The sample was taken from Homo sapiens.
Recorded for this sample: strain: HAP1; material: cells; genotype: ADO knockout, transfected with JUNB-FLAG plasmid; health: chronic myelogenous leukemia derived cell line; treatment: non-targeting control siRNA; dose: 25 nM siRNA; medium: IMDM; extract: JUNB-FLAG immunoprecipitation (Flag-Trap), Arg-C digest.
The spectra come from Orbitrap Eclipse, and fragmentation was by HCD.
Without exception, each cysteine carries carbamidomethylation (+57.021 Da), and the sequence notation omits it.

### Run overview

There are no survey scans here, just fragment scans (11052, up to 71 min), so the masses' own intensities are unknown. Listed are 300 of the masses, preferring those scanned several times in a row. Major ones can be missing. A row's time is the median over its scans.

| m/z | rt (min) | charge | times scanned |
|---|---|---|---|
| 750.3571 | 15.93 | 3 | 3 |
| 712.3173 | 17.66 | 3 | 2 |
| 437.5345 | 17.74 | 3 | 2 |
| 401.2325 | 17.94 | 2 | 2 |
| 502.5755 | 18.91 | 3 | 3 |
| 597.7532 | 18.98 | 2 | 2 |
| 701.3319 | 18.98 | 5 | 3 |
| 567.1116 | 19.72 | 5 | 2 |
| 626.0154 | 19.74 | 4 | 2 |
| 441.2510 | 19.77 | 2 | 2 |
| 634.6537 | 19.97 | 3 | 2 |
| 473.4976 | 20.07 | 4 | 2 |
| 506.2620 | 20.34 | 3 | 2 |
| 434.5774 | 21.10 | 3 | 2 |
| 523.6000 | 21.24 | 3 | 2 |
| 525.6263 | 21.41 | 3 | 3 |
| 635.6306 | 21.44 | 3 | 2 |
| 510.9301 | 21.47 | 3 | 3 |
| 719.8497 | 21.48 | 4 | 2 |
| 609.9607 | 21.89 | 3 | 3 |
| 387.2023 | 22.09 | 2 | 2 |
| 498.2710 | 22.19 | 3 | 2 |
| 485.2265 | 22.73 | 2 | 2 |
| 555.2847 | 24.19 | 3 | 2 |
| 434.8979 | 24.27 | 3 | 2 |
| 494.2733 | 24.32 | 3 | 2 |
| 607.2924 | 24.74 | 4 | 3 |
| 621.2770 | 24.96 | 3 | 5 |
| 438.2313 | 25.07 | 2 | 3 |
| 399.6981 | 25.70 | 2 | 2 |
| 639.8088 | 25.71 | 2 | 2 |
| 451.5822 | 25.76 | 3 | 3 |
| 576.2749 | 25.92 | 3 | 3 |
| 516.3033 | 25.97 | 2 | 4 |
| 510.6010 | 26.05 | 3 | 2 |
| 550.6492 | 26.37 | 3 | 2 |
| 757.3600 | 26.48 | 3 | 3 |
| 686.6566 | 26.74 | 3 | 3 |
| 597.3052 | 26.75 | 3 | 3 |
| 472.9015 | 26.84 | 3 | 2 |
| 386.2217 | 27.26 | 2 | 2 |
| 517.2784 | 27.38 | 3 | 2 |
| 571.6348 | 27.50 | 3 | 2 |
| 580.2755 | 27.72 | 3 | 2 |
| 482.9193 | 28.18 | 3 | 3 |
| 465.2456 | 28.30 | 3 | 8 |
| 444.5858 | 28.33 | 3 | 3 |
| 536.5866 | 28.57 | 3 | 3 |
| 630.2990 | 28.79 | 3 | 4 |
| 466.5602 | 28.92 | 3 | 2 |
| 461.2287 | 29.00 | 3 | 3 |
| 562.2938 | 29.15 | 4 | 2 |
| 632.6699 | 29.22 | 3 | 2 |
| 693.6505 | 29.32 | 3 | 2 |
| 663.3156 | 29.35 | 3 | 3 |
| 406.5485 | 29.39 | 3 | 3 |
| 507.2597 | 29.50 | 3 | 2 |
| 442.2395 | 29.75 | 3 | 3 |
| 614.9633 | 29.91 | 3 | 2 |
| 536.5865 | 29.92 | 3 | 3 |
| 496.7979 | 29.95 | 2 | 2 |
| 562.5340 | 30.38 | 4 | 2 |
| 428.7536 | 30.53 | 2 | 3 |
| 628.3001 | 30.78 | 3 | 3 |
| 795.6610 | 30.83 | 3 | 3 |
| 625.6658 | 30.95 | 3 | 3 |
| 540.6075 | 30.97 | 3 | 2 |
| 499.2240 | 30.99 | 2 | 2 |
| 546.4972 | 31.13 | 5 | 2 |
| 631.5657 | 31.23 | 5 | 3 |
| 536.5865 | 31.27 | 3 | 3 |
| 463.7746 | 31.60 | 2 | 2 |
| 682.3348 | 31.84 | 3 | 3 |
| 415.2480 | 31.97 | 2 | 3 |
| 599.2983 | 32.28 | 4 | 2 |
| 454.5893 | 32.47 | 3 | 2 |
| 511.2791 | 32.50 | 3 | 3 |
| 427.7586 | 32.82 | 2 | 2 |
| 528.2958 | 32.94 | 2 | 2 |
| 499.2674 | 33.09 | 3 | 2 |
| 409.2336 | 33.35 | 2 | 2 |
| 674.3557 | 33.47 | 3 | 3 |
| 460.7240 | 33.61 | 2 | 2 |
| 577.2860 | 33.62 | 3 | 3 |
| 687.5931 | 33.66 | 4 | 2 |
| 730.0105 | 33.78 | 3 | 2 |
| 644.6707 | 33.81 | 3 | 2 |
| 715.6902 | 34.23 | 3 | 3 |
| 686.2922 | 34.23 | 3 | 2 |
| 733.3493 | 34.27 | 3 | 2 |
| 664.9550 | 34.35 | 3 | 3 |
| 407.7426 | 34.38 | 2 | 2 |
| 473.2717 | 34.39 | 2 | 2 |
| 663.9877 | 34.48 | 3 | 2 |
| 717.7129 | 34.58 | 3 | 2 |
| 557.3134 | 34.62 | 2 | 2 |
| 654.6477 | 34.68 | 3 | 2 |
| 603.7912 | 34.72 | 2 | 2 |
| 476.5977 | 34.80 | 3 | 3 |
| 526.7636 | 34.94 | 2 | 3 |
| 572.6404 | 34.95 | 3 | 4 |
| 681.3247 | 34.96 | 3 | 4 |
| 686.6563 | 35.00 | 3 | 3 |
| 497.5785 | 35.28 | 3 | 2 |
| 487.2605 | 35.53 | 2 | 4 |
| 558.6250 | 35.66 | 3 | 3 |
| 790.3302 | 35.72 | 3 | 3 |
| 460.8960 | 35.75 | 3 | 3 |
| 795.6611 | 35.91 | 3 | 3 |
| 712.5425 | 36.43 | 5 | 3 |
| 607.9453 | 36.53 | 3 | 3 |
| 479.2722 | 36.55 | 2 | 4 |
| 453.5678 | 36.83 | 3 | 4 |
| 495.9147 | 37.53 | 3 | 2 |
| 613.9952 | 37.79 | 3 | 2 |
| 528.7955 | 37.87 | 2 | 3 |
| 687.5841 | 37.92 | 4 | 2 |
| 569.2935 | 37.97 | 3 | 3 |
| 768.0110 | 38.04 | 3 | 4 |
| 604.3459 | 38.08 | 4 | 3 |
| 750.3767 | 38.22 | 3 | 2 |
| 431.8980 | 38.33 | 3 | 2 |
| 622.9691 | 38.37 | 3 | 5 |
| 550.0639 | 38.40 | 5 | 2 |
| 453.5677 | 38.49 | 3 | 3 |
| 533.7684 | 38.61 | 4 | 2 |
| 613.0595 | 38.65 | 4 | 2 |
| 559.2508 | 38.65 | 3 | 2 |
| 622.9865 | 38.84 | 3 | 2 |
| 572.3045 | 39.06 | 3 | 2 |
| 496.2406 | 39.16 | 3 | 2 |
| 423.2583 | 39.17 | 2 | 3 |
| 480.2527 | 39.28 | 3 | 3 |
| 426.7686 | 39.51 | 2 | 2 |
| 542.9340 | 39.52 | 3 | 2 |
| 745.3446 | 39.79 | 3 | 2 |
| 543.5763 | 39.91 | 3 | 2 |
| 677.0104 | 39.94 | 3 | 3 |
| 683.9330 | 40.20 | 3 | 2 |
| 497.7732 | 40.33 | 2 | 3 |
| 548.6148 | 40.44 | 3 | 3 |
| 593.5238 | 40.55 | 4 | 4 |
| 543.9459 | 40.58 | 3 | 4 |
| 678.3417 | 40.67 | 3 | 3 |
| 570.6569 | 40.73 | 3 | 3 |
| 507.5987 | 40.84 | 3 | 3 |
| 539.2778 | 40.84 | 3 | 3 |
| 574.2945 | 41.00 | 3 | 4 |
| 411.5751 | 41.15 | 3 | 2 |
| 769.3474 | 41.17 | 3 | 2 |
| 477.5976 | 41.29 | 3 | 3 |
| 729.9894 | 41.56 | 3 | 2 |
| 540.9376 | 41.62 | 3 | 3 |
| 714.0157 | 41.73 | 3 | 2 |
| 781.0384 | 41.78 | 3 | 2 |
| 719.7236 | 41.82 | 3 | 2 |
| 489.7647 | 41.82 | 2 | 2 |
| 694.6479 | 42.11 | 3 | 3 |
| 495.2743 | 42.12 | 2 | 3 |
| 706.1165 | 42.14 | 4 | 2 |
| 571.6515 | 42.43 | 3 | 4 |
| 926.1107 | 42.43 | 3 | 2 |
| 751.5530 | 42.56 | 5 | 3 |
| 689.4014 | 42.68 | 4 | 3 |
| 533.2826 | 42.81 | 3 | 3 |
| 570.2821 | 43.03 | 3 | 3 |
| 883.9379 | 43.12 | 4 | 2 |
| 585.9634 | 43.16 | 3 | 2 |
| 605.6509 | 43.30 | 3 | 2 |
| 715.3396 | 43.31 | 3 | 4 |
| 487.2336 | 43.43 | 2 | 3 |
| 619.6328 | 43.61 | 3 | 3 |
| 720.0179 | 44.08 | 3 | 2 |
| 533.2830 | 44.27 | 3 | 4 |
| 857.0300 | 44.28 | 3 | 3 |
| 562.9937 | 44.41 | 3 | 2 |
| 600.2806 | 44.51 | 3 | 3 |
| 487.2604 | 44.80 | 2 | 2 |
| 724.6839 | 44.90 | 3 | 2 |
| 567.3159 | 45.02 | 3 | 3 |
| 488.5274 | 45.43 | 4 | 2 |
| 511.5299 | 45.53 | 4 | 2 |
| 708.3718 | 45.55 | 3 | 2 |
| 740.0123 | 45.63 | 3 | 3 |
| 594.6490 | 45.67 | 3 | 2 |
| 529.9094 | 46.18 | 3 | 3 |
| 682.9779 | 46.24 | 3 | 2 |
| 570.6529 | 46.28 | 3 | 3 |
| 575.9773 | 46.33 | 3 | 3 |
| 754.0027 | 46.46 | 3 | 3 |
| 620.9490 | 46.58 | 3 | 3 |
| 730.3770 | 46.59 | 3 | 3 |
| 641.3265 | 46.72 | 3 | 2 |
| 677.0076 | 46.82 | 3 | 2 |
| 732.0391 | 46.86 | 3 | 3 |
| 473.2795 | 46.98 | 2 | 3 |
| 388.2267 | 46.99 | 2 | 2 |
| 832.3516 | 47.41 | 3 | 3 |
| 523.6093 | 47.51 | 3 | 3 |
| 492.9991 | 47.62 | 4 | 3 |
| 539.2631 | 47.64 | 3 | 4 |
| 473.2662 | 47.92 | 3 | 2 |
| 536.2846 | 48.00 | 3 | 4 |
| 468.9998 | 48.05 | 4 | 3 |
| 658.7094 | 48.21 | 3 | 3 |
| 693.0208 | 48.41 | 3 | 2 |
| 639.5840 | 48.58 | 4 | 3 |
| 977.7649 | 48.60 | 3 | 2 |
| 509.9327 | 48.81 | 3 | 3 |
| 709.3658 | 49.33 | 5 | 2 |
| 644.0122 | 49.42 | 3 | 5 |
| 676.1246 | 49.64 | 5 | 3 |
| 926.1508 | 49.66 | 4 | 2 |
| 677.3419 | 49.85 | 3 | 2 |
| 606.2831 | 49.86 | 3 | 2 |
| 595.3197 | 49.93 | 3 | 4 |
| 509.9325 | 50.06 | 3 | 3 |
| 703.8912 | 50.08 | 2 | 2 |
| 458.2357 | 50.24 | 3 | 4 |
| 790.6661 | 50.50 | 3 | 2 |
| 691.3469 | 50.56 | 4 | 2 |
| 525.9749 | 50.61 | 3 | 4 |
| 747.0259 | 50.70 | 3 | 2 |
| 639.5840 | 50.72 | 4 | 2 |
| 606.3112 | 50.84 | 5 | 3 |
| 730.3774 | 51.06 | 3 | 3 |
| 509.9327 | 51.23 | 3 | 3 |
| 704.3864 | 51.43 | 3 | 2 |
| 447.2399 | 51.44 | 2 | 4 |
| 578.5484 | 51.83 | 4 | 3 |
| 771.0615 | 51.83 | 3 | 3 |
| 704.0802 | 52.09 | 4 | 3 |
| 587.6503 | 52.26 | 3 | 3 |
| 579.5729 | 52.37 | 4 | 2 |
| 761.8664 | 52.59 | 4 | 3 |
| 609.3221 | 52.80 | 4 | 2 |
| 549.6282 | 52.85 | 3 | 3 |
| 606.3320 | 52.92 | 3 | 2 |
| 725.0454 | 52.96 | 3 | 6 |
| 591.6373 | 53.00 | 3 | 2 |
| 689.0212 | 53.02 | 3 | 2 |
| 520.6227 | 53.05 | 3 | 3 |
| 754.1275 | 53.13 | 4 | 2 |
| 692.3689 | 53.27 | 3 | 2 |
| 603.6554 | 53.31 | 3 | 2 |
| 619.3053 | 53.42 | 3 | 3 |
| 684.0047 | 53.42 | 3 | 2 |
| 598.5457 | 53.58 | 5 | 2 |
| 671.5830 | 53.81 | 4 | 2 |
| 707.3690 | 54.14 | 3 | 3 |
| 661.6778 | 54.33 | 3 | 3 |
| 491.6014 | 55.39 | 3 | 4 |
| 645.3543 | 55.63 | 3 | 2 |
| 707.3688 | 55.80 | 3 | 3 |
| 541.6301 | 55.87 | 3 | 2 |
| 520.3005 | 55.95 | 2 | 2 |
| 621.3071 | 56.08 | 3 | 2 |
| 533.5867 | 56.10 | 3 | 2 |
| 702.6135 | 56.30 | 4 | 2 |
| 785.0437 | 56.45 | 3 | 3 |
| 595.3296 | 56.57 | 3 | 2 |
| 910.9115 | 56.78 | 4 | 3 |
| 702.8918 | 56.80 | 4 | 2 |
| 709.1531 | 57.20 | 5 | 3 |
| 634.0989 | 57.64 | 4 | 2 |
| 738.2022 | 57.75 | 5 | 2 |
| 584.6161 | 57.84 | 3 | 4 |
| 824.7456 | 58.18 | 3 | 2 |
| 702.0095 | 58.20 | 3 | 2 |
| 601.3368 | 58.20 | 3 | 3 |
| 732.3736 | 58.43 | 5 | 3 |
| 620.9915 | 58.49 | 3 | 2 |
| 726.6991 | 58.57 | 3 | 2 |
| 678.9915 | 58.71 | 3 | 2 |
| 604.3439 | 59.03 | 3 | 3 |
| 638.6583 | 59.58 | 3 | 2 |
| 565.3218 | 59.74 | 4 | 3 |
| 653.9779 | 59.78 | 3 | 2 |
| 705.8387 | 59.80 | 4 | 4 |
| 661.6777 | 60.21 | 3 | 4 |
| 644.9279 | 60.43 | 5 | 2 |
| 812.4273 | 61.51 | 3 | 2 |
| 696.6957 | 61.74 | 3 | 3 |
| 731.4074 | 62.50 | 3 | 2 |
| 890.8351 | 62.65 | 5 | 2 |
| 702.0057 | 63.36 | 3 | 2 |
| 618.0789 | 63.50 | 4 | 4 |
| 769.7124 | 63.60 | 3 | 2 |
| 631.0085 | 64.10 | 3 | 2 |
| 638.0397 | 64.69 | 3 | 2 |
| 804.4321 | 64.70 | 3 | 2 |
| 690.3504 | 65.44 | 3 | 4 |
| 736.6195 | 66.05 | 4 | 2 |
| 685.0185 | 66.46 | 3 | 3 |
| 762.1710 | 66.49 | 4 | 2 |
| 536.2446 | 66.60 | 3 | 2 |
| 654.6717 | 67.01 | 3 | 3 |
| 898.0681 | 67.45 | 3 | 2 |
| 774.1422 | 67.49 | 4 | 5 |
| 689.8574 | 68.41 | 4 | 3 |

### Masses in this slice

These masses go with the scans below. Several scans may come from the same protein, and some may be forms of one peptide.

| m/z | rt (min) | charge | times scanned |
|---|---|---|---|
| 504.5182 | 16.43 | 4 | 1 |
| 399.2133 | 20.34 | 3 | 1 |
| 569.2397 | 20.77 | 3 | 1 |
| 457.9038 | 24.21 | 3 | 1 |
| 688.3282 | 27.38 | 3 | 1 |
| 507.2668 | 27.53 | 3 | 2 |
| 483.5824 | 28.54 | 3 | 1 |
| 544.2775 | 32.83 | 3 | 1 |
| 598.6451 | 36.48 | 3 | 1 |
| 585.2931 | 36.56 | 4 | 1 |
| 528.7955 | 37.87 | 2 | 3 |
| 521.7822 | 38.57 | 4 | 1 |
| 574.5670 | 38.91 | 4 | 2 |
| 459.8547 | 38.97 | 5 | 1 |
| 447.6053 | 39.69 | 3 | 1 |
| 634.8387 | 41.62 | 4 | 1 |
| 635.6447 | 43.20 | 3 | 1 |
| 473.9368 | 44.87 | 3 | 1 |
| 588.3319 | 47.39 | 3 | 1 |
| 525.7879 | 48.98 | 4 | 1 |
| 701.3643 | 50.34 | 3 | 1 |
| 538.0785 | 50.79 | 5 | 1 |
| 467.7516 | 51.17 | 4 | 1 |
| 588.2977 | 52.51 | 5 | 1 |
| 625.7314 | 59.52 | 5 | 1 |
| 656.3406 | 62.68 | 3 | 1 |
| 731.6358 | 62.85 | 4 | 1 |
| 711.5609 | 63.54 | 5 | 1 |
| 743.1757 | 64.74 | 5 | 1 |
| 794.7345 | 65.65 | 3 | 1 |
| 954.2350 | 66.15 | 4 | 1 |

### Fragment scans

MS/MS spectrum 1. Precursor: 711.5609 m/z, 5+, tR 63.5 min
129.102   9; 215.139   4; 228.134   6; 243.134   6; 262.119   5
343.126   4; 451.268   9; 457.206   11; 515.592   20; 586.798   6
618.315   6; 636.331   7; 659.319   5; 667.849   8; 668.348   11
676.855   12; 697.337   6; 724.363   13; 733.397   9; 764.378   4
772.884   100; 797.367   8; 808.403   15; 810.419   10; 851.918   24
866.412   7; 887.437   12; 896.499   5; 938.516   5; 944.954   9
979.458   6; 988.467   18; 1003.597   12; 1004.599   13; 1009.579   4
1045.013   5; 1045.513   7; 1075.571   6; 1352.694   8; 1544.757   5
Fragment annotation:
ion	m/z
y_3	451.268
y_5	697.337
y_6	810.419
y_7	938.516
y_8	1075.571
y_12(2+)	724.363
y_13	1544.757
y_13(2+)	772.884
y_13(3+)	515.592
y_14(2+)	808.403
y_15(2+)	851.918
y_16(2+)	887.437
y_17(2+)	944.954
y_18(2+)	988.467
y_18(3+)	659.319
y_19(2+)	1045.013
b_2	228.134
b_4	457.206
b_7	797.367
b_12	1352.694
b_12(2+)	676.855
b_13(2+)	733.397
y_13-NH3(2+)	764.378
y_18-H2O(2+)	979.458
b_11-H2O(2+)	618.315
b_12-H2O(2+)	667.849
LT internal	215.139
b_12-H2O(2+) M+1	668.348
y_19(2+) M+1	1045.513
Match: LNNDPGWKNLTVILSDASAPGEGEHKIMDYIR
Est. probability: 99%
From: 5'-3' exoribonuclease 2 (XRN2, Q9H0D6)

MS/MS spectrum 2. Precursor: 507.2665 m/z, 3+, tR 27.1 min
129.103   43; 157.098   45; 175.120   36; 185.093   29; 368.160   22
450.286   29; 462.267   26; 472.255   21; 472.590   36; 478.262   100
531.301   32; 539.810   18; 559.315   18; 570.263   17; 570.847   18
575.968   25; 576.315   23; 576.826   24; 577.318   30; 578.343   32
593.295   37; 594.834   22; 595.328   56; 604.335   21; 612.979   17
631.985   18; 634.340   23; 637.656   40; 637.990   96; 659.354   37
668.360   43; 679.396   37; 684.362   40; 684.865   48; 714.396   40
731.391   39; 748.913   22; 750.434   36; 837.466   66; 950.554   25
Fragment annotation:
ion	m/z
y_1	175.120
y_3	450.286
y_4	578.343
y_5	679.396
y_6	750.434
y_7	837.466
y_8	950.554
y_9(2+)	539.810
y_11(2+)	668.360
y_12(3+)	478.262
b_2	185.093
b_5	570.263
y_9-NH3(2+)	531.301
y_10-H2O(2+)	594.834
y_10-NH3(2+)	595.328
y_11-H2O(2+)	659.354
a_2	157.098
Match: SPEQQLSATQKFR
Est. probability: 99%
From: Importin subunit alpha-5 (KPNA1, P52294)

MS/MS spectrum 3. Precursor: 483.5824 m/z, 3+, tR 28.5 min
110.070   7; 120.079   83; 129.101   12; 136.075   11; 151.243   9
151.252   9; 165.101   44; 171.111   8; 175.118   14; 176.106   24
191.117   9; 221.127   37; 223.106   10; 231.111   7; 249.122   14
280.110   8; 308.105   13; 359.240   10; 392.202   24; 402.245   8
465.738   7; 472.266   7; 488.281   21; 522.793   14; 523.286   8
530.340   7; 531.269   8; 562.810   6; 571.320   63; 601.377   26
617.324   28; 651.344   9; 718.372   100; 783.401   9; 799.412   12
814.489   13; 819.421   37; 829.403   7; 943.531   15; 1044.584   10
Fragment annotation:
ion	m/z
y_1	175.118
y_3	402.245
y_4	530.340
y_5	601.377
y_7	814.489
y_8	943.531
y_8(2+)	472.266
y_9	1044.584
y_9(2+)	522.793
y_10(2+)	571.320
b_2	308.105
y_10-NH3(2+)	562.810
a_2	280.110
imm(F)	120.079
Match: FCPTENVAKINR
Est. probability: 99%
From: Mitochondrial-processing peptidase subunit alpha (PMPCA, Q10713)

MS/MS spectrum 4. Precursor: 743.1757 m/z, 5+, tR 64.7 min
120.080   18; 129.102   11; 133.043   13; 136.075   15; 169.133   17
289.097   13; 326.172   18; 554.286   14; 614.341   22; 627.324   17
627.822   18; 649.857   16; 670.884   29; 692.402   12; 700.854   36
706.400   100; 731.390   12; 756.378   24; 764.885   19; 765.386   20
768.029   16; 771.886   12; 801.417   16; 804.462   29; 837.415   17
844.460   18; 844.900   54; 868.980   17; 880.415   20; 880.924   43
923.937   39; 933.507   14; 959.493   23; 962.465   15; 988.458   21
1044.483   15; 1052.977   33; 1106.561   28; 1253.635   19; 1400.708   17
Fragment annotation:
ion	m/z
y_6	731.390
y_7	844.460
y_8	959.493
y_9	1106.561
y_10	1253.635
y_10(2+)	627.324
y_11	1400.708
y_11(2+)	700.854
y_12(2+)	764.885
y_13(2+)	844.900
y_14(2+)	880.415
y_15(2+)	923.937
y_16(2+)	988.458
y_17(2+)	1052.977
b_8	801.417
b_12(2+)	614.341
b_13(2+)	670.884
b_14(2+)	706.400
b_16(2+)	804.462
b_17(2+)	868.980
b_18(2+)	933.507
y_12-NH3(2+)	756.378
CQ internal	289.097
PVE internal	326.172
imm(F)	120.080
imm(C(cam))	133.043
y_10(2+) M+1	627.822
y_12(2+) M+1	765.386
Match: KSGQEASIGKQILAPVEESACQFFFDLNEKQGR
Est. probability: 99%
From: CWF19-like protein 1 (CWF19L1, Q69YN2)

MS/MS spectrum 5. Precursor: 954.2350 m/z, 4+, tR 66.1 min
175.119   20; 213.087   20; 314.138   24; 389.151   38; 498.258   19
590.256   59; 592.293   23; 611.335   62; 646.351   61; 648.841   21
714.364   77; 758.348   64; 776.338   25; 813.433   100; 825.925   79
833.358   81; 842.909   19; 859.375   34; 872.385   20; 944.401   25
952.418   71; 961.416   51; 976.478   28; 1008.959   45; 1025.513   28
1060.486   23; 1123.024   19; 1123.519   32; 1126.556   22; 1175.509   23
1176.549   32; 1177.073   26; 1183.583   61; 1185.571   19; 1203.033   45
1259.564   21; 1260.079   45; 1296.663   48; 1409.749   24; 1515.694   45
Fragment annotation:
ion	m/z
y_1	175.119
y_12(2+)	646.351
y_15(2+)	825.925
y_17(2+)	976.478
b_5	498.258
b_6	611.335
Match: LPDTALPTLQNGAAVTDLAWDPFDPHRLAVAGEDAR
Est. probability: 60%
From: Coronin-7 (CORO7, P57737), if the peptide is right
Probably mixed in: IMRPTDVPDTGLLCDLLWSDPDKDVQGWGENDR/4 at m/z 954.20, with y_5 590.256, b_6 714.364, y_6 776.338, b_7 813.433, y_7 833.358, y_8 961.416, b_9 1025.513, y_9 1060.486, b_10 1126.556, y_10 1175.509, b_11 1183.583, b_12 1296.663, b_13 1409.749, y_13 1515.694

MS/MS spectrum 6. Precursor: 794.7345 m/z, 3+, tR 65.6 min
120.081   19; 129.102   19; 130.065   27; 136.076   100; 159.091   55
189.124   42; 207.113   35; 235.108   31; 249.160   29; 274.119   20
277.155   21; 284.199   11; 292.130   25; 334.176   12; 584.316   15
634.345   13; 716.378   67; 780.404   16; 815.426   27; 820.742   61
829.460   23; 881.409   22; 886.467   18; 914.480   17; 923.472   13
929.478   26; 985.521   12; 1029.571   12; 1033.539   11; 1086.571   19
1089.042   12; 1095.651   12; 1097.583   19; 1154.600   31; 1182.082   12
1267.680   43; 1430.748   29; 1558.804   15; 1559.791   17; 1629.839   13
Fragment annotation:
ion	m/z
y_2	189.124
b_2	235.108
b_3	334.176
b_9	929.478
b_11	1097.583
b_12	1154.600
b_13	1267.680
b_13(2+)	634.345
b_14	1430.748
b_15	1558.804
b_16	1629.839
b_16(2+)	815.426
a_2	207.113
IY-CO internal	249.160
SW internal	274.119
IY internal	277.155
YQ internal	292.130
imm(F)	120.081
imm(Y)	136.076
imm(W)	159.091
Match: SFVGLGPRDPAGIYQAQSWYLG
Est. probability: 90%
From: Nuclear factor 1 C-type (NFIC, P08651)

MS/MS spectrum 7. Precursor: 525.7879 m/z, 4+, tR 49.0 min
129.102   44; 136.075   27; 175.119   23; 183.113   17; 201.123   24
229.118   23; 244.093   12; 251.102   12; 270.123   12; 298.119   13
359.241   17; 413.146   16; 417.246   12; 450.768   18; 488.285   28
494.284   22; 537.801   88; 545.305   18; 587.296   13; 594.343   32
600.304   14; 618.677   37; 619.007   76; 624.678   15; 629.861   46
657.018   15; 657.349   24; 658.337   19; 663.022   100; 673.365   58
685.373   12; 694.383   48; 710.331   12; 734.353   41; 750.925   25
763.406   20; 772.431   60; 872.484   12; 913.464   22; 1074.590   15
Fragment annotation:
ion	m/z
y_1	175.119
y_3	417.246
y_4	545.305
y_5	673.365
y_6	772.431
y_7(2+)	450.768
y_8(2+)	494.284
y_9	1074.590
y_9(2+)	537.801
y_10(2+)	594.343
y_11(2+)	629.861
y_12(2+)	694.383
y_13(2+)	750.925
y_15(2+)	872.484
y_16(3+)	624.678
y_17(3+)	663.022
b_2	229.118
b_5	600.304
b_8	913.464
y_12-H2O(2+)	685.373
a_2	201.123
DQ internal	244.093
Match: LDQDKIEALSSKVQQLER
Est. probability: 99%
From: TNF receptor-associated factor 2 (TRAF2, Q12933)

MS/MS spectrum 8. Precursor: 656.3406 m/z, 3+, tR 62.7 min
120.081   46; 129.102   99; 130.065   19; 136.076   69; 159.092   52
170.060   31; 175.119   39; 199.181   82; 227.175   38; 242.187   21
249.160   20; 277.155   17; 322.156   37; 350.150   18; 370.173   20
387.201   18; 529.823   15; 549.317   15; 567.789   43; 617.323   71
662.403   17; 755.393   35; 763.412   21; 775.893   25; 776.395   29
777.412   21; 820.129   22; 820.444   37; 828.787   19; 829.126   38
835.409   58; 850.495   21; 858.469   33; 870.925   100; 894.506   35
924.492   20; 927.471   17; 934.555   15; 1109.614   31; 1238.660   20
Fragment annotation:
ion	m/z
y_1	175.119
y_4	549.317
y_5	662.403
y_7	924.492
y_9	1109.614
y_10	1238.660
y_13(2+)	755.393
y_14(2+)	835.409
y_15(2+)	870.925
y_16(2+)	927.471
b_2	227.175
a_2	199.181
imm(F)	120.081
Match: LLACGDVEGKFDILFNR
Est. probability: 99%
From: CWF19-like protein 1 (CWF19L1, Q69YN2)

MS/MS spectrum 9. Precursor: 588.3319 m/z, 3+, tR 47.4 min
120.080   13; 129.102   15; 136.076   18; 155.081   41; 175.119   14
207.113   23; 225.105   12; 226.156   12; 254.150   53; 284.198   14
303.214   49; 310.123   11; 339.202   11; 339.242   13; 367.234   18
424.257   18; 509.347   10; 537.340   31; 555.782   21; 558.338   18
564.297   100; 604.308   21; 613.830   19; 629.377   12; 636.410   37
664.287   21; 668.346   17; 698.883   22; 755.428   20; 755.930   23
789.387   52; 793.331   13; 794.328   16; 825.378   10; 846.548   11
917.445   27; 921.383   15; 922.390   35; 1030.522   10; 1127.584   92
Fragment annotation:
ion	m/z
y_1	175.119
y_2	303.214
y_5	604.308
y_7	789.387
y_8	917.445
y_9	1030.522
y_10	1127.584
y_10(2+)	564.297
y_11(2+)	613.830
y_13(2+)	698.883
y_14(2+)	755.428
b_2	155.081
b_3	254.150
b_4	367.234
b_5	424.257
b_6	537.340
b_7	636.410
b_9	846.548
y_10-NH3(2+)	555.782
a_3	226.156
a_4	339.242
a_6	509.347
LGI internal	284.198
PLQ internal	339.202
y_14(2+) M+1	755.930
Match: PGVLGIVPLQGQGEDKR
Est. probability: 99%
From: Coronin-7 (CORO7, P57737)

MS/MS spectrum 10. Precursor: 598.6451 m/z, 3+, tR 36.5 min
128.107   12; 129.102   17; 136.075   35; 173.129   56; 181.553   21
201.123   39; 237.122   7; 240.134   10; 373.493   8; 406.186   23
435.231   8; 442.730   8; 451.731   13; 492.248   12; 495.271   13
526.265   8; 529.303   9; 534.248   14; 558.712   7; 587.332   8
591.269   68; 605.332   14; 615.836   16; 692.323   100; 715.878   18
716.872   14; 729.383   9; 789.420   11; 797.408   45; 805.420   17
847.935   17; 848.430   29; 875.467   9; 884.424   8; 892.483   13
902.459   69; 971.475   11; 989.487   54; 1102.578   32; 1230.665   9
Fragment annotation:
ion	m/z
y_3	406.186
y_4	534.248
y_5	591.269
y_6	692.323
y_8	902.459
y_8(2+)	451.731
y_9	989.487
y_10	1102.578
y_11	1230.665
y_11(2+)	615.836
y_13(2+)	715.878
y_14(2+)	797.408
y_15(2+)	847.935
b_2	201.123
b_4	435.231
b_8	892.483
b_9(2+)	495.271
y_8-H2O(2+)	442.730
y_9-H2O	971.475
a_2	173.129
YAEK internal	492.248
imm(Y)	136.075
y_15(2+) M+1	848.430
Match: VTYAEKLSPLTGQACR
Est. probability: 99%
From: A-kinase anchor protein 11 (AKAP11, Q9UKA4)

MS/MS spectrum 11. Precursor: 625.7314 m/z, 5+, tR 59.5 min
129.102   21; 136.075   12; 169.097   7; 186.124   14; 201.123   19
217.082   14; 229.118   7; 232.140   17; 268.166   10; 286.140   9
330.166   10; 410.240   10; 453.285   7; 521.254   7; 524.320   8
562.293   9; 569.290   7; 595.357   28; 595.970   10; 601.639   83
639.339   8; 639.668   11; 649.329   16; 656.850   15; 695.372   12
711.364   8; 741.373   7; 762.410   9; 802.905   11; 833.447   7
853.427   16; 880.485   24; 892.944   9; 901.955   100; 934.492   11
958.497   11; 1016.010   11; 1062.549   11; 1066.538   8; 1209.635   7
Fragment annotation:
ion	m/z
y_2	232.140
y_5	562.293
y_6	649.329
y_7	762.410
y_8	833.447
y_9	934.492
y_10	1062.549
y_12(2+)	656.850
y_14(2+)	802.905
y_15(2+)	853.427
y_15(3+)	569.290
y_16(2+)	901.955
y_16(3+)	601.639
y_17(2+)	958.497
y_17(3+)	639.339
y_18(2+)	1016.010
y_19(2+)	1066.538
y_19(3+)	711.364
b_2	186.124
b_5	453.285
b_6	524.320
b_7	595.357
b_10	880.485
b_13	1209.635
y_16-H2O(2+)	892.944
b_2-NH3	169.097
LS internal	201.123
TD internal	217.082
DL internal	229.118
PAV internal	268.166
LGD internal	286.140
DLT internal	330.166
PAVAA internal	410.240
imm(Y)	136.075
y_17(3+) M+1	639.668
Match: GKPAVAALGDLTDLPTYEHIQTALSSKDGR
Est. probability: 99%
From: Mitochondrial-processing peptidase subunit alpha (PMPCA, Q10713)

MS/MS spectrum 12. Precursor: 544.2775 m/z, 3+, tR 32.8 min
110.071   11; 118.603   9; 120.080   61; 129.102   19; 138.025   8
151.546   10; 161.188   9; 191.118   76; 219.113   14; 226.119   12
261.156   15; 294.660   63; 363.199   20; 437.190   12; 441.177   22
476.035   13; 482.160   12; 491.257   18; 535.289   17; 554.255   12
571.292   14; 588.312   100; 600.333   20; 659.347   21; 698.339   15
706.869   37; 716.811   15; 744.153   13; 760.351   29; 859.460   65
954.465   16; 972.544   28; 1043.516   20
Fragment annotation:
ion	m/z
y_3	363.199
y_4	491.257
y_5	588.312
y_5(2+)	294.660
y_6	659.347
y_8	859.460
y_9	972.544
y_13(2+)	706.869
b_2	219.113
b_10	1043.516
y_5-NH3	571.292
y_13-NH3(2+)	698.339
b_9-H2O	954.465
a_2	191.118
PQ internal	226.119
imm(H)	110.071
imm(F)	120.080
Match: AFSESHISLAPQSTR
Est. probability: 99%
From: Protein Shroom4 (SHROOM4, Q9ULL8)

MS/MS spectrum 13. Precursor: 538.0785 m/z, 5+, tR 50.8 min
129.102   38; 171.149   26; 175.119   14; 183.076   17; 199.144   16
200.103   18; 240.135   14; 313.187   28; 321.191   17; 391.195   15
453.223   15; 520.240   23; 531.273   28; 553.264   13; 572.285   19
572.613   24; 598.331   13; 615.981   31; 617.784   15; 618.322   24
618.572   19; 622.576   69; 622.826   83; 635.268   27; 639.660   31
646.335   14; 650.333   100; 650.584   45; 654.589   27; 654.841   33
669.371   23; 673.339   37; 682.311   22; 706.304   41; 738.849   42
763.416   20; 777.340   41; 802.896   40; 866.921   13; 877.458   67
Fragment annotation:
ion	m/z
y_1	175.119
y_3	391.195
y_4	520.240
y_5	635.268
y_6	706.304
y_7	777.340
y_8(2+)	453.223
y_10(2+)	553.264
y_11(2+)	617.784
y_12(2+)	682.311
y_13(2+)	738.849
y_14(2+)	802.896
y_15(2+)	866.921
y_16(3+)	615.981
y_17(3+)	639.660
y_18(3+)	673.339
b_2	200.103
b_5	598.331
b_6	669.371
b_2-NH3	183.076
ALQ internal	313.187
Match: AQERLATALQKLEEAEKAADESER
Est. probability: 99%
From: Tropomyosin alpha-4 chain (TPM4, P67936) (or a close relative)

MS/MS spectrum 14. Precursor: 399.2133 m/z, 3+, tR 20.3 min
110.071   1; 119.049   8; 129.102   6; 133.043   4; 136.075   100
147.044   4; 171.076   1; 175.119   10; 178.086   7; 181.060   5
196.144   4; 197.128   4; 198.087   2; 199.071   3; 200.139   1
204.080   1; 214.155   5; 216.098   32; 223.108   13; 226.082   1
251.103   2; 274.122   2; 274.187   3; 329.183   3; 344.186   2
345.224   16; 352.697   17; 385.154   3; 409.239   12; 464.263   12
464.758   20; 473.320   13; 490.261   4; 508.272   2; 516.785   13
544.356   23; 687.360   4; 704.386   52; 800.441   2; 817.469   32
Fragment annotation:
ion	m/z
y_1	175.119
y_2	274.187
y_3	345.224
y_4	473.320
y_5	544.356
y_6	704.386
y_6(2+)	352.697
y_7	817.469
y_7(2+)	409.239
y_9(2+)	516.785
b_2	251.103
y_6-NH3	687.360
y_6-NH3(2+)	344.186
y_7-NH3	800.441
y_8-NH3(2+)	464.758
y_9-NH3(2+)	508.272
a_2	223.108
SQ-H2O internal	198.087
AK internal	200.139
SQ internal	216.098
IC internal	274.122
SQI internal	329.183
imm(C(cam))	133.043
imm(Y)	136.075
Match: YSQICAKAVR
Est. probability: 99%
From: ATP synthase F(1) complex subunit epsilon, mitochondrial (ATP5F1E, P56381)

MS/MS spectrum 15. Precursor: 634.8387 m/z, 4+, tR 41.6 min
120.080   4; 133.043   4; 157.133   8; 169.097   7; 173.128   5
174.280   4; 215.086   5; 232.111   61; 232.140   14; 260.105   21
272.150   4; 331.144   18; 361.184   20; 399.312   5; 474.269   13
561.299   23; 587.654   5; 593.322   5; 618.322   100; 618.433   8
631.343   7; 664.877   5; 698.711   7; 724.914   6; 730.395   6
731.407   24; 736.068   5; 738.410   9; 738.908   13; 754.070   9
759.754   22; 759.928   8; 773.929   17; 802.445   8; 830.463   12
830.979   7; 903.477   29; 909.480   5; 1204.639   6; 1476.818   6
Fragment annotation:
ion	m/z
y_2	232.140
y_3	361.184
y_4	474.269
y_5	561.299
y_6	618.322
y_7	731.407
y_8	802.445
y_12	1204.639
y_17(2+)	909.480
y_20(3+)	736.068
y_21(3+)	759.754
b_2	260.105
b_3	331.144
b_16(2+)	903.477
y_5-H2O(2+)	272.150
a_1	133.043
a_2	232.111
imm(F)	120.080
Match: CVAIFKDKQNKPTGFALGSIEGR
Est. probability: 99%
From: mRNA export factor RAE1 (RAE1, P78406)

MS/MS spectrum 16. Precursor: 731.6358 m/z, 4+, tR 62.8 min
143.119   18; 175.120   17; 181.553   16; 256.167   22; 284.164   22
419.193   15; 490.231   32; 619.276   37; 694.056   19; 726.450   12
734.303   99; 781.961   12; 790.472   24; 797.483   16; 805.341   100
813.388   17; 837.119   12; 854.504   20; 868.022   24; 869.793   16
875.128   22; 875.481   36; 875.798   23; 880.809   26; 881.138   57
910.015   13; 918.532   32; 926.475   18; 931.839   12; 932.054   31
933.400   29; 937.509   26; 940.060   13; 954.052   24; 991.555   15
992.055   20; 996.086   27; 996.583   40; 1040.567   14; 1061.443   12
Fragment annotation:
ion	m/z
y_1	175.120
y_3	419.193
y_4	490.231
y_5	619.276
y_6	734.303
y_7	805.341
y_8	933.400
y_23(3+)	880.809
y_25(3+)	937.509
b_3	284.164
b_16(2+)	868.022
b_17(2+)	932.054
b_18(2+)	996.086
a_3	256.167
y_23(3+) M+1	881.138
b_18(2+) M+1	996.583
Match: (ac)-AGLNSLEAVKRKIQALQQQADEAEDR
Est. probability: 85%
From: Tropomyosin alpha-4 chain (TPM4, P67936)

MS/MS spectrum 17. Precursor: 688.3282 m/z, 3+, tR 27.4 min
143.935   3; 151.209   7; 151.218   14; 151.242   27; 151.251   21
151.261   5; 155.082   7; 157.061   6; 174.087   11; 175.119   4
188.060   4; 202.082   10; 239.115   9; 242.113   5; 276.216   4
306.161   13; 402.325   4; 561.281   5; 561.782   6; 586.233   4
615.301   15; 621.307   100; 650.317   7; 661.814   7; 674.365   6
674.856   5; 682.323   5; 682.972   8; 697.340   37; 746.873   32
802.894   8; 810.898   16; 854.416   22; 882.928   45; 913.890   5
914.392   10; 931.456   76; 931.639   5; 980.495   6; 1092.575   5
Fragment annotation:
ion	m/z
y_1	175.119
y_2	306.161
y_9(2+)	561.281
y_11(2+)	661.814
y_12(2+)	697.340
y_13(2+)	746.873
y_14(2+)	810.898
y_15(2+)	854.416
y_16(2+)	882.928
y_17(2+)	931.456
y_17(3+)	621.307
y_18(3+)	650.317
b_2	202.082
a_2	174.087
parent-H2O(3+)	682.323
PG internal	155.082
SPG internal	242.113
y_9(2+) M+1	561.782
Match: NSPGSQVASNPRQAAYEMR
Est. probability: 99%
From: 5'-3' exoribonuclease 2 (XRN2, Q9H0D6)

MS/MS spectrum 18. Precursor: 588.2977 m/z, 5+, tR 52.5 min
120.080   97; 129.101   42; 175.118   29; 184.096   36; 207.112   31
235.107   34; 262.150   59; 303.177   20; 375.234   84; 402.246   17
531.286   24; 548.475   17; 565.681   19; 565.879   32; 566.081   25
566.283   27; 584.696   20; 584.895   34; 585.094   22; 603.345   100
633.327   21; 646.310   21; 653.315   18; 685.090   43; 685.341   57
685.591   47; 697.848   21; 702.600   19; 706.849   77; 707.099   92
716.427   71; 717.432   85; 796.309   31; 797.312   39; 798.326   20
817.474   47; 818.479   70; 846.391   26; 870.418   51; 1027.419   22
Fragment annotation: none made
Match: unknown

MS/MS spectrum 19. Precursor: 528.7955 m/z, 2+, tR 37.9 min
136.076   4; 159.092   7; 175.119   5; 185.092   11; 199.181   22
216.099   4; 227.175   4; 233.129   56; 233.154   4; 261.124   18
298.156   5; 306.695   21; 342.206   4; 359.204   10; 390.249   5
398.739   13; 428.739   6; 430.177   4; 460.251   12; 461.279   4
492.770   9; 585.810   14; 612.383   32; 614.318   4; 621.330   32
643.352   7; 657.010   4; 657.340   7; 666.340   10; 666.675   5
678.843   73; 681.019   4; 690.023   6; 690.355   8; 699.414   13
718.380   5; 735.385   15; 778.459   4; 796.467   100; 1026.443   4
Fragment annotation: none made
Match: no confident match

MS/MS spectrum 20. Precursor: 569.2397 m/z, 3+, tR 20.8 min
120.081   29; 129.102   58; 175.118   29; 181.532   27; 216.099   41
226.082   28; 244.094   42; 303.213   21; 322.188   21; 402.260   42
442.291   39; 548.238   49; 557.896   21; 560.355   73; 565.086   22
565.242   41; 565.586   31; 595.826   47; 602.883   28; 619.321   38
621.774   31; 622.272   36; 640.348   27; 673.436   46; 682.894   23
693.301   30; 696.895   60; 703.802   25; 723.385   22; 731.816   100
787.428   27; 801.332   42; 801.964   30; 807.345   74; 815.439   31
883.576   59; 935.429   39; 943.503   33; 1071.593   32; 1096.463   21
Fragment annotation:
ion	m/z
y_1	175.118
y_4	565.242
y_5	693.301
y_6	807.345
y_8(2+)	548.238
y_11(2+)	731.816
b_2	244.094
b_2-H2O	226.082
a_2	216.099
imm(F)	120.081
Match: NEGYFCKNQTCER
Est. probability: 99%
From: A-kinase anchor protein 11 (AKAP11, Q9UKA4)
Probably mixed in: YTRPTPVQKHAIPIIKEKR/4 at m/z 569.59, with y_2 303.213, y_4 560.355, b_5 619.321, y_5 673.436, b_7 815.439, y_7 883.576, b_8 943.503, b_9 1071.593

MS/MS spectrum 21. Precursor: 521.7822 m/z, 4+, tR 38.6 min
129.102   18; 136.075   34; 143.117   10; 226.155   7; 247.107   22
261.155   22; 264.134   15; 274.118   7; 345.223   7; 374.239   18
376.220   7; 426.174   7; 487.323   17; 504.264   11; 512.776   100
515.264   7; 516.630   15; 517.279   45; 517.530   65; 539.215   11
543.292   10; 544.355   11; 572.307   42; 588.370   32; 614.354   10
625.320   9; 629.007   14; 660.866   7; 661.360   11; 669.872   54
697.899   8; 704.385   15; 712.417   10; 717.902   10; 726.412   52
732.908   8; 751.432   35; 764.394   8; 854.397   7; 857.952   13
Compared with scan 14, the neutral mass is about 888.48 Da heavier. Shared peaks include that scan's y_3, y_5 and y_6.
Fragment annotation:
ion	m/z
y_3	345.223
y_5	544.355
y_6	704.385
y_12(2+)	732.908
y_13(3+)	543.292
y_14(2+)	857.952
y_14(3+)	572.307
y_16(3+)	629.007
b_11-H2O(2+)	625.320
parent-H2O(4+)	517.279
imm(Y)	136.075
parent-H2O(4+) M+1	517.530
Match: QAGLSYIRYSQICAKAVR
Est. probability: 90%
From: ATP synthase F(1) complex subunit epsilon, mitochondrial (ATP5F1E, P56381)

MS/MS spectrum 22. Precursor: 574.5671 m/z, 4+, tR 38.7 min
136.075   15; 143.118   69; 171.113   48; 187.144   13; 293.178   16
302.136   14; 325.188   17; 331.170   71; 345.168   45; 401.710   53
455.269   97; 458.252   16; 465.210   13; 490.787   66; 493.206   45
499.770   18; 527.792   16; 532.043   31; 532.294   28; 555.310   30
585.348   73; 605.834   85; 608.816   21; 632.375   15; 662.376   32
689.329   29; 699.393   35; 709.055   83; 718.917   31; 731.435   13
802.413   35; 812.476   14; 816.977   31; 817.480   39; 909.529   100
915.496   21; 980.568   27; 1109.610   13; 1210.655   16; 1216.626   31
Fragment annotation:
ion	m/z
y_5	585.348
y_5(2+)	293.178
y_6	699.393
y_7	812.476
y_8	909.529
y_8(2+)	455.269
y_9	980.568
y_9(2+)	490.787
y_10	1109.610
y_10(2+)	555.310
y_11	1210.655
y_11(2+)	605.834
y_12(2+)	662.376
y_13(2+)	718.917
y_15(2+)	816.977
y_19(3+)	709.055
y_19(4+)	532.043
b_2	171.113
a_2	143.118
TEA internal	302.136
PLN internal	325.188
PEEH internal	493.206
PEEHPV internal	689.329
y_19(4+) M+1	532.294
y_15(2+) M+1	817.480
Match: VAPEEHPVLLTEAPLNPKANR
Est. probability: 99%
From: Actin, cytoplasmic 2 (ACTG1, P63261) (or a close relative)

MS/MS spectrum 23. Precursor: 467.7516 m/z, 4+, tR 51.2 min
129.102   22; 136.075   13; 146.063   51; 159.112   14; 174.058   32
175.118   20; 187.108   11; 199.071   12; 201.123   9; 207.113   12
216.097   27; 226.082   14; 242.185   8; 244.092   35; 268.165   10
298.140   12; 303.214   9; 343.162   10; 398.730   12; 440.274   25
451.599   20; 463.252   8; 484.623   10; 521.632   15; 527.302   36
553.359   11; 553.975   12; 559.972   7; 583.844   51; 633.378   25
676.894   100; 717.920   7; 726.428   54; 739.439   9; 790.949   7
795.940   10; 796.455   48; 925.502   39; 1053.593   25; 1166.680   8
Fragment annotation:
ion	m/z
y_1	175.118
y_2	303.214
y_3	440.274
y_4	553.359
y_5	739.439
y_6	796.455
y_6(2+)	398.730
y_7	925.502
y_7(2+)	463.252
y_8	1053.593
y_8(2+)	527.302
y_9	1166.680
y_9(2+)	583.844
y_10(2+)	633.378
y_11(2+)	676.894
y_11(3+)	451.599
y_12(2+)	726.428
y_12(3+)	484.623
y_13(2+)	790.949
b_1	174.058
y_12-NH3(2+)	717.920
a_1	146.063
VS-CO internal	159.112
VS internal	187.108
NE-CO internal	216.097
NE-H2O internal	226.082
IK internal	242.185
NE internal	244.092
NEV internal	343.162
Match: (ac)-MNEVSVIKEGWLHKR
Est. probability: 99%
From: RAC-beta serine/threonine-protein kinase (AKT2, P31751)

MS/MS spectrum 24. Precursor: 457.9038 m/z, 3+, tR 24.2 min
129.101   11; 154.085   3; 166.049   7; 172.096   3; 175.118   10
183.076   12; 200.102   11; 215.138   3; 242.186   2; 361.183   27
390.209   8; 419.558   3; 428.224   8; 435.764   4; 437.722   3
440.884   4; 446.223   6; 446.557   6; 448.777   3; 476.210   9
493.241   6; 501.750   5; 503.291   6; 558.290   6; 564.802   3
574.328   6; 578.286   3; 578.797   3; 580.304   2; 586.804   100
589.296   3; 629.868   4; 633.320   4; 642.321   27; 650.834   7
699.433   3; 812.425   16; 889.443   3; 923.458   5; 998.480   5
Fragment annotation:
ion	m/z
y_1	175.118
y_3	361.183
y_4	476.210
y_5	589.296
y_7(2+)	437.722
y_8(2+)	501.750
y_9(2+)	558.290
y_10(2+)	586.804
y_11(2+)	650.834
b_2	200.102
y_8-NH3(2+)	493.241
y_10-NH3(2+)	578.286
y_11-NH3(2+)	642.321
b_2-NH3	183.076
Match: AQGLQRELDGER
Est. probability: 99%
From: Tropomyosin alpha-4 chain (TPM4, P67936)

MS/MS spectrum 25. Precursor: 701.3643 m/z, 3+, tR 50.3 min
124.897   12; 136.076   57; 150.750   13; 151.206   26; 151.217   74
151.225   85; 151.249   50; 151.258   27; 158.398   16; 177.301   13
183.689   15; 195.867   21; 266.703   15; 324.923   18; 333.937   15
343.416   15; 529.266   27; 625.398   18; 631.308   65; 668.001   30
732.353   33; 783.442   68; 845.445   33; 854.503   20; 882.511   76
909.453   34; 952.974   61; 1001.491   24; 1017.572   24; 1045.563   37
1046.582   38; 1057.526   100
Fragment annotation:
ion	m/z
y_5	631.308
y_6	732.353
y_7	845.445
y_9	1057.526
y_9(2+)	529.266
b_7	783.442
b_8	882.511
b_9	1045.563
imm(Y)	136.076
Match: LRAALEEVYPDLTPEETR
Est. probability: 90%
From: 5'-3' exoribonuclease 2 (XRN2, Q9H0D6)

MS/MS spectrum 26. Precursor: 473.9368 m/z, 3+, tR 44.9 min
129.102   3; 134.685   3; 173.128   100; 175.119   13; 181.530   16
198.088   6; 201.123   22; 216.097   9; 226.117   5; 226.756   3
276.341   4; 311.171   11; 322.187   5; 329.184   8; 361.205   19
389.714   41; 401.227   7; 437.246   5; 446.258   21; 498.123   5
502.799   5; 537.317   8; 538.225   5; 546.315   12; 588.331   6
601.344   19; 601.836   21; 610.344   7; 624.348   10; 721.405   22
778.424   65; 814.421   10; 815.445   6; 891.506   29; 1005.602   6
Fragment annotation:
ion	m/z
y_1	175.119
y_2	322.187
y_4	537.317
y_5	624.348
y_6	721.405
y_6(2+)	361.205
y_7	778.424
y_7(2+)	389.714
y_8	891.506
y_8(2+)	446.258
y_9(2+)	502.799
y_10(2+)	546.315
y_11(2+)	610.344
b_2	201.123
b_3	329.184
y_8-H2O(2+)	437.246
y_11-H2O(2+)	601.344
y_11-NH3(2+)	601.836
b_3-H2O	311.171
a_2	173.128
QS-H2O internal	198.088
QS internal	216.097
Match: SLQSLLGPSSKFR
Est. probability: 99%
From: Coronin-7 (CORO7, P57737)

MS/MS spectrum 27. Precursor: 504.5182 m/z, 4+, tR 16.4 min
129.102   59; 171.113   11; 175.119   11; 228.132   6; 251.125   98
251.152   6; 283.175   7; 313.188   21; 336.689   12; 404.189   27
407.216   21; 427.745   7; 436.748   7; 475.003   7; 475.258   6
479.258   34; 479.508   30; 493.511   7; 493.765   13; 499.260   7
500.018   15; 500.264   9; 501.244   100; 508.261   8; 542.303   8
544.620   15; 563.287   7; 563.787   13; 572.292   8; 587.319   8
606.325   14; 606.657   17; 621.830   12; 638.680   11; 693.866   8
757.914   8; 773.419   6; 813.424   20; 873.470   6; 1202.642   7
Fragment annotation:
ion	m/z
y_1	175.119
y_4	404.189
y_5	501.244
y_5(2+)	251.125
y_8	813.424
y_8(2+)	407.216
y_10(2+)	508.261
y_11(2+)	572.292
y_12(2+)	621.830
y_16(3+)	544.620
y_17(3+)	587.319
y_18(3+)	606.325
y_19(3+)	638.680
y_19(4+)	479.258
b_8	773.419
b_9(2+)	436.748
b_12	1202.642
b_14(2+)	693.866
b_15(2+)	757.914
y_10-H2O(2+)	499.260
y_11-H2O(2+)	563.287
y_11-NH3(2+)	563.787
b_9-H2O(2+)	427.745
b_11-H2O(2+)	542.303
a_2	171.113
a_3	228.132
parent-H2O(4+)	500.018
parent-NH3(4+)	500.264
PGK internal	283.175
PSK internal	313.188
y_19(4+) M+1	479.508
y_18(3+) M+1	606.657
Match: TPGKSSSKVQTTPSKPGGDR
Est. probability: 99%
From: Cell division cycle protein 20 homolog (CDC20, Q12834)

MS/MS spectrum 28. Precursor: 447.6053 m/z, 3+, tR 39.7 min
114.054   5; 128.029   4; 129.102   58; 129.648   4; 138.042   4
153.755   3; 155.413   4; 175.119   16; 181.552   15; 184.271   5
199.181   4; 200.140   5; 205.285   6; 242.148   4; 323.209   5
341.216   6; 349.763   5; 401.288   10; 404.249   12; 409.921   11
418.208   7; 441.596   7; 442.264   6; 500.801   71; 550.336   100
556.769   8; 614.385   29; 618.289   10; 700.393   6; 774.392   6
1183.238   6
Fragment annotation:
ion	m/z
y_1	175.119
y_3	401.288
y_8(2+)	500.801
y_9(2+)	550.336
y_10(2+)	614.385
y_10(3+)	409.921
b_1	114.054
b_2	242.148
b_3	341.216
b_3-H2O	323.209
b_7-H2O(2+)	404.249
parent-H2O(3+)	441.596
Match: (ac)-AKVNITRDLIR
Est. probability: 98%
From: WD and tetratricopeptide repeats protein 1 (WDTC1, Q8N5D0)

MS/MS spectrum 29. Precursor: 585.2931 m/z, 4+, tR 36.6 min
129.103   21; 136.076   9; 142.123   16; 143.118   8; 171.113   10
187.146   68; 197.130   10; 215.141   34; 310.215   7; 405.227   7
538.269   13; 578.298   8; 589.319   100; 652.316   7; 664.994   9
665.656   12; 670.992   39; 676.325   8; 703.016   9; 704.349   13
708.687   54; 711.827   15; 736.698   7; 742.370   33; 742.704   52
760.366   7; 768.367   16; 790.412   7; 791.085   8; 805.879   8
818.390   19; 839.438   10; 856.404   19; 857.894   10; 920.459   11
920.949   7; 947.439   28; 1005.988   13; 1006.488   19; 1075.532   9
Fragment annotation:
ion	m/z
y_5	589.319
y_6	704.349
y_7	818.390
y_8	947.439
y_9	1075.532
y_9(2+)	538.269
y_11(2+)	676.325
y_13(2+)	805.879
y_14(2+)	856.404
y_15(2+)	920.459
y_17(2+)	1005.988
y_17(3+)	670.992
y_18(3+)	708.687
y_19(3+)	742.370
b_2	215.141
b_2-H2O	197.130
b_3-H2O	310.215
a_2	187.146
IG-CO internal	143.118
IG internal	171.113
y_19(3+) M+1	742.704
y_17(2+) M+1	1006.488
Match: ITIGNKTCVFEKENDPSVMR
Est. probability: 99%
From: Acetyl-CoA carboxylase 1 (ACACA, Q13085)

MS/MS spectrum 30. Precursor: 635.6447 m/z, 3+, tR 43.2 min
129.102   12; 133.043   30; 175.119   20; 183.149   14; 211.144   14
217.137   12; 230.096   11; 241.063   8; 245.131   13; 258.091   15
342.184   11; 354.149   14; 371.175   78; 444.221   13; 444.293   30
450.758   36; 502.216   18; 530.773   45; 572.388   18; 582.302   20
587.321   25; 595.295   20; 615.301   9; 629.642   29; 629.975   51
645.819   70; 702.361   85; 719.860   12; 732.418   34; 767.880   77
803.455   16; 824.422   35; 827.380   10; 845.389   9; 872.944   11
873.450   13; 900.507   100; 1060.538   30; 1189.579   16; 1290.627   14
Fragment annotation:
ion	m/z
y_1	175.119
y_4	444.293
y_5	572.388
y_6	732.418
y_7	803.455
y_8	900.507
y_8(2+)	450.758
y_9	1060.538
y_9(2+)	530.773
y_10	1189.579
y_10(2+)	595.295
y_11	1290.627
y_11(2+)	645.819
y_12(2+)	702.361
y_13(2+)	767.880
y_14(2+)	824.422
y_15(2+)	872.944
y_15(3+)	582.302
b_2	258.091
b_3	371.175
b_4	502.216
b_5	615.301
b_7	845.389
b_7-H2O	827.380
a_1	133.043
a_2	230.096
parent-H2O(3+)	629.642
parent-NH3(3+)	629.975
PL-CO internal	183.149
PL internal	211.144
LM-CO internal	217.137
LM internal	245.131
PLM internal	342.184
y_15(2+) M+1	873.450
Match: CPLMLTECPACKGLVR
Est. probability: 99%
From: TNF receptor-associated factor 2 (TRAF2, Q12933)

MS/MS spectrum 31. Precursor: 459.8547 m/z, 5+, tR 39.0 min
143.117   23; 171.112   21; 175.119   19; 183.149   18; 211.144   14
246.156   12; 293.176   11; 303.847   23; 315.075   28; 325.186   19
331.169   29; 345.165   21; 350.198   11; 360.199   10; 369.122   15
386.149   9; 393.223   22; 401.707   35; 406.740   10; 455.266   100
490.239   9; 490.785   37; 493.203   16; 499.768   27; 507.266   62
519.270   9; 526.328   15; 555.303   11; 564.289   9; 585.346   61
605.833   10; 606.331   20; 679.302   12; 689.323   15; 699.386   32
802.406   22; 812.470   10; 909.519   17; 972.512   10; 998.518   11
Same neutral mass as scan 22, at another charge and at about the same time. Recurring here: scan 22's y_5(2+), y_6, y_7, y_8, y_8(2+), y_9(2+), y_10(2+) and y_11(2+).
Fragment annotation:
ion	m/z
y_1	175.119
y_3	360.199
y_5	585.346
y_5(2+)	293.176
y_6	699.386
y_6(2+)	350.198
y_7	812.470
y_7(2+)	406.740
y_8	909.519
y_8(2+)	455.266
y_8(3+)	303.847
y_9(2+)	490.785
y_10(2+)	555.303
y_11(2+)	605.833
b_2	171.112
b_9	972.512
a_2	143.117
PL-CO internal	183.149
PL internal	211.144
PLN internal	325.186
PEEH internal	493.203
PEEHPV internal	689.323
Match: VAPEEHPVLLTEAPLNPKANR
Est. probability: 99%
From: Actin, cytoplasmic 2 (ACTG1, P63261) (or a close relative)

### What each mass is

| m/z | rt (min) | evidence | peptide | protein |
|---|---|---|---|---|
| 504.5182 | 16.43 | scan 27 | TPGKSSSKVQTTPSKPGGDR | CDC20 |
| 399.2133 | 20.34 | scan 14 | YSQICAKAVR | ATP5F1E |
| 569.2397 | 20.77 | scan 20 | NEGYFCKNQTCER | AKAP11 |
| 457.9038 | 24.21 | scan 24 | AQGLQRELDGER | TPM4 |
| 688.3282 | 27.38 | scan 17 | NSPGSQVASNPRQAAYEMR | XRN2 |
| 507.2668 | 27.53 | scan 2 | SPEQQLSATQKFR | KPNA1 |
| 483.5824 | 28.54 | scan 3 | FCPTENVAKINR | PMPCA |
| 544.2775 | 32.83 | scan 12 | AFSESHISLAPQSTR | SHROOM4 |
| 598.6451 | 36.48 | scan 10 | VTYAEKLSPLTGQACR | AKAP11 |
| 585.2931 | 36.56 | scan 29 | ITIGNKTCVFEKENDPSVMR | ACACA |
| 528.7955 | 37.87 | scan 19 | unknown | - |
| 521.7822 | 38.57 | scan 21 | QAGLSYIRYSQICAKAVR | ATP5F1E |
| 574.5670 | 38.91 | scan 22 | VAPEEHPVLLTEAPLNPKANR | ACTG1 (or a close relative) |
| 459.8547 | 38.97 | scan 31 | VAPEEHPVLLTEAPLNPKANR | ACTG1 (or a close relative) |
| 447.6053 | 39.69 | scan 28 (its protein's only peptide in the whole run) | (ac)-AKVNITRDLIR | WDTC1 (rests on one peptide) |
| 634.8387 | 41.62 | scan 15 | CVAIFKDKQNKPTGFALGSIEGR | RAE1 |
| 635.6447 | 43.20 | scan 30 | CPLMLTECPACKGLVR | TRAF2 |
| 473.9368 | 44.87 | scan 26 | SLQSLLGPSSKFR | CORO7 |
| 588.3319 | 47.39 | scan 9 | PGVLGIVPLQGQGEDKR | CORO7 |
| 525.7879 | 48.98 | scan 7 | LDQDKIEALSSKVQQLER | TRAF2 |
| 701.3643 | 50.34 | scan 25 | LRAALEEVYPDLTPEETR | XRN2 |
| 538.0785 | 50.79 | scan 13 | AQERLATALQKLEEAEKAADESER | TPM4 (or a close relative) |
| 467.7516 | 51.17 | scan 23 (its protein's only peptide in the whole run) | (ac)-MNEVSVIKEGWLHKR | AKT2 (rests on one peptide) |
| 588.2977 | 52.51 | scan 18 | unknown | - |
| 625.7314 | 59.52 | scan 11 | GKPAVAALGDLTDLPTYEHIQTALSSKDGR | PMPCA |
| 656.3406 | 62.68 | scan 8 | LLACGDVEGKFDILFNR | CWF19L1 |
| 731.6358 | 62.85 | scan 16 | (ac)-AGLNSLEAVKRKIQALQQQADEAEDR | TPM4 |
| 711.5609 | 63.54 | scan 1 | LNNDPGWKNLTVILSDASAPGEGEHKIMDYIR | XRN2 |
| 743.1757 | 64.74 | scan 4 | KSGQEASIGKQILAPVEESACQFFFDLNEKQGR | CWF19L1 |
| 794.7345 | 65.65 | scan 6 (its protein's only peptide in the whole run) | SFVGLGPRDPAGIYQAQSWYLG | NFIC (rests on one peptide) |
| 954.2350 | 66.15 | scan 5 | LPDTALPTLQNGAAVTDLAWDPFDPHRLAVAGEDAR (uncertain) | CORO7, if the peptide is right |

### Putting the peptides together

- Scans 1, 17 and 25: 3 peptides of 5'-3' exoribonuclease 2 (XRN2, Q9H0D6). These scans cover residues 182-213, 447-465 and 658-675 of its 950 residues.
- Scans 3 and 11: 2 peptides of Mitochondrial-processing peptidase subunit alpha (PMPCA, Q10713). These scans cover residues 224-235 and 487-516 of its 525 residues.
- Scans 4 and 8: 2 peptides of CWF19-like protein 1 (CWF19L1, Q69YN2). These scans cover residues 8-24 and 268-300 of its 538 residues.
- Scans 7 and 30: 2 peptides of TNF receptor-associated factor 2 (TRAF2, Q12933). These scans cover residues 129-144 and 309-326 of its 501 residues.
- Scans 9 and 26: 2 peptides of Coronin-7 (CORO7, P57737). These scans cover residues 52-68 and 462-474 of its 925 residues. Scan 5 may belong here too.
- Scans 10 and 20: 2 peptides of A-kinase anchor protein 11 (AKAP11, Q9UKA4). These scans cover residues 1430-1442 and 1573-1588 of its 1901 residues.
- Scans 13, 16 and 24: 3 peptides of Tropomyosin alpha-4 chain (TPM4, P67936). These scans cover residues 2-39 and 66-89 of its 248 residues. 1 of the peptides could also come from a close relative.
- Scans 14 and 21: 2 peptides of ATP synthase F(1) complex subunit epsilon, mitochondrial (ATP5F1E, P56381). These scans cover residues 7-24 of its 51 residues.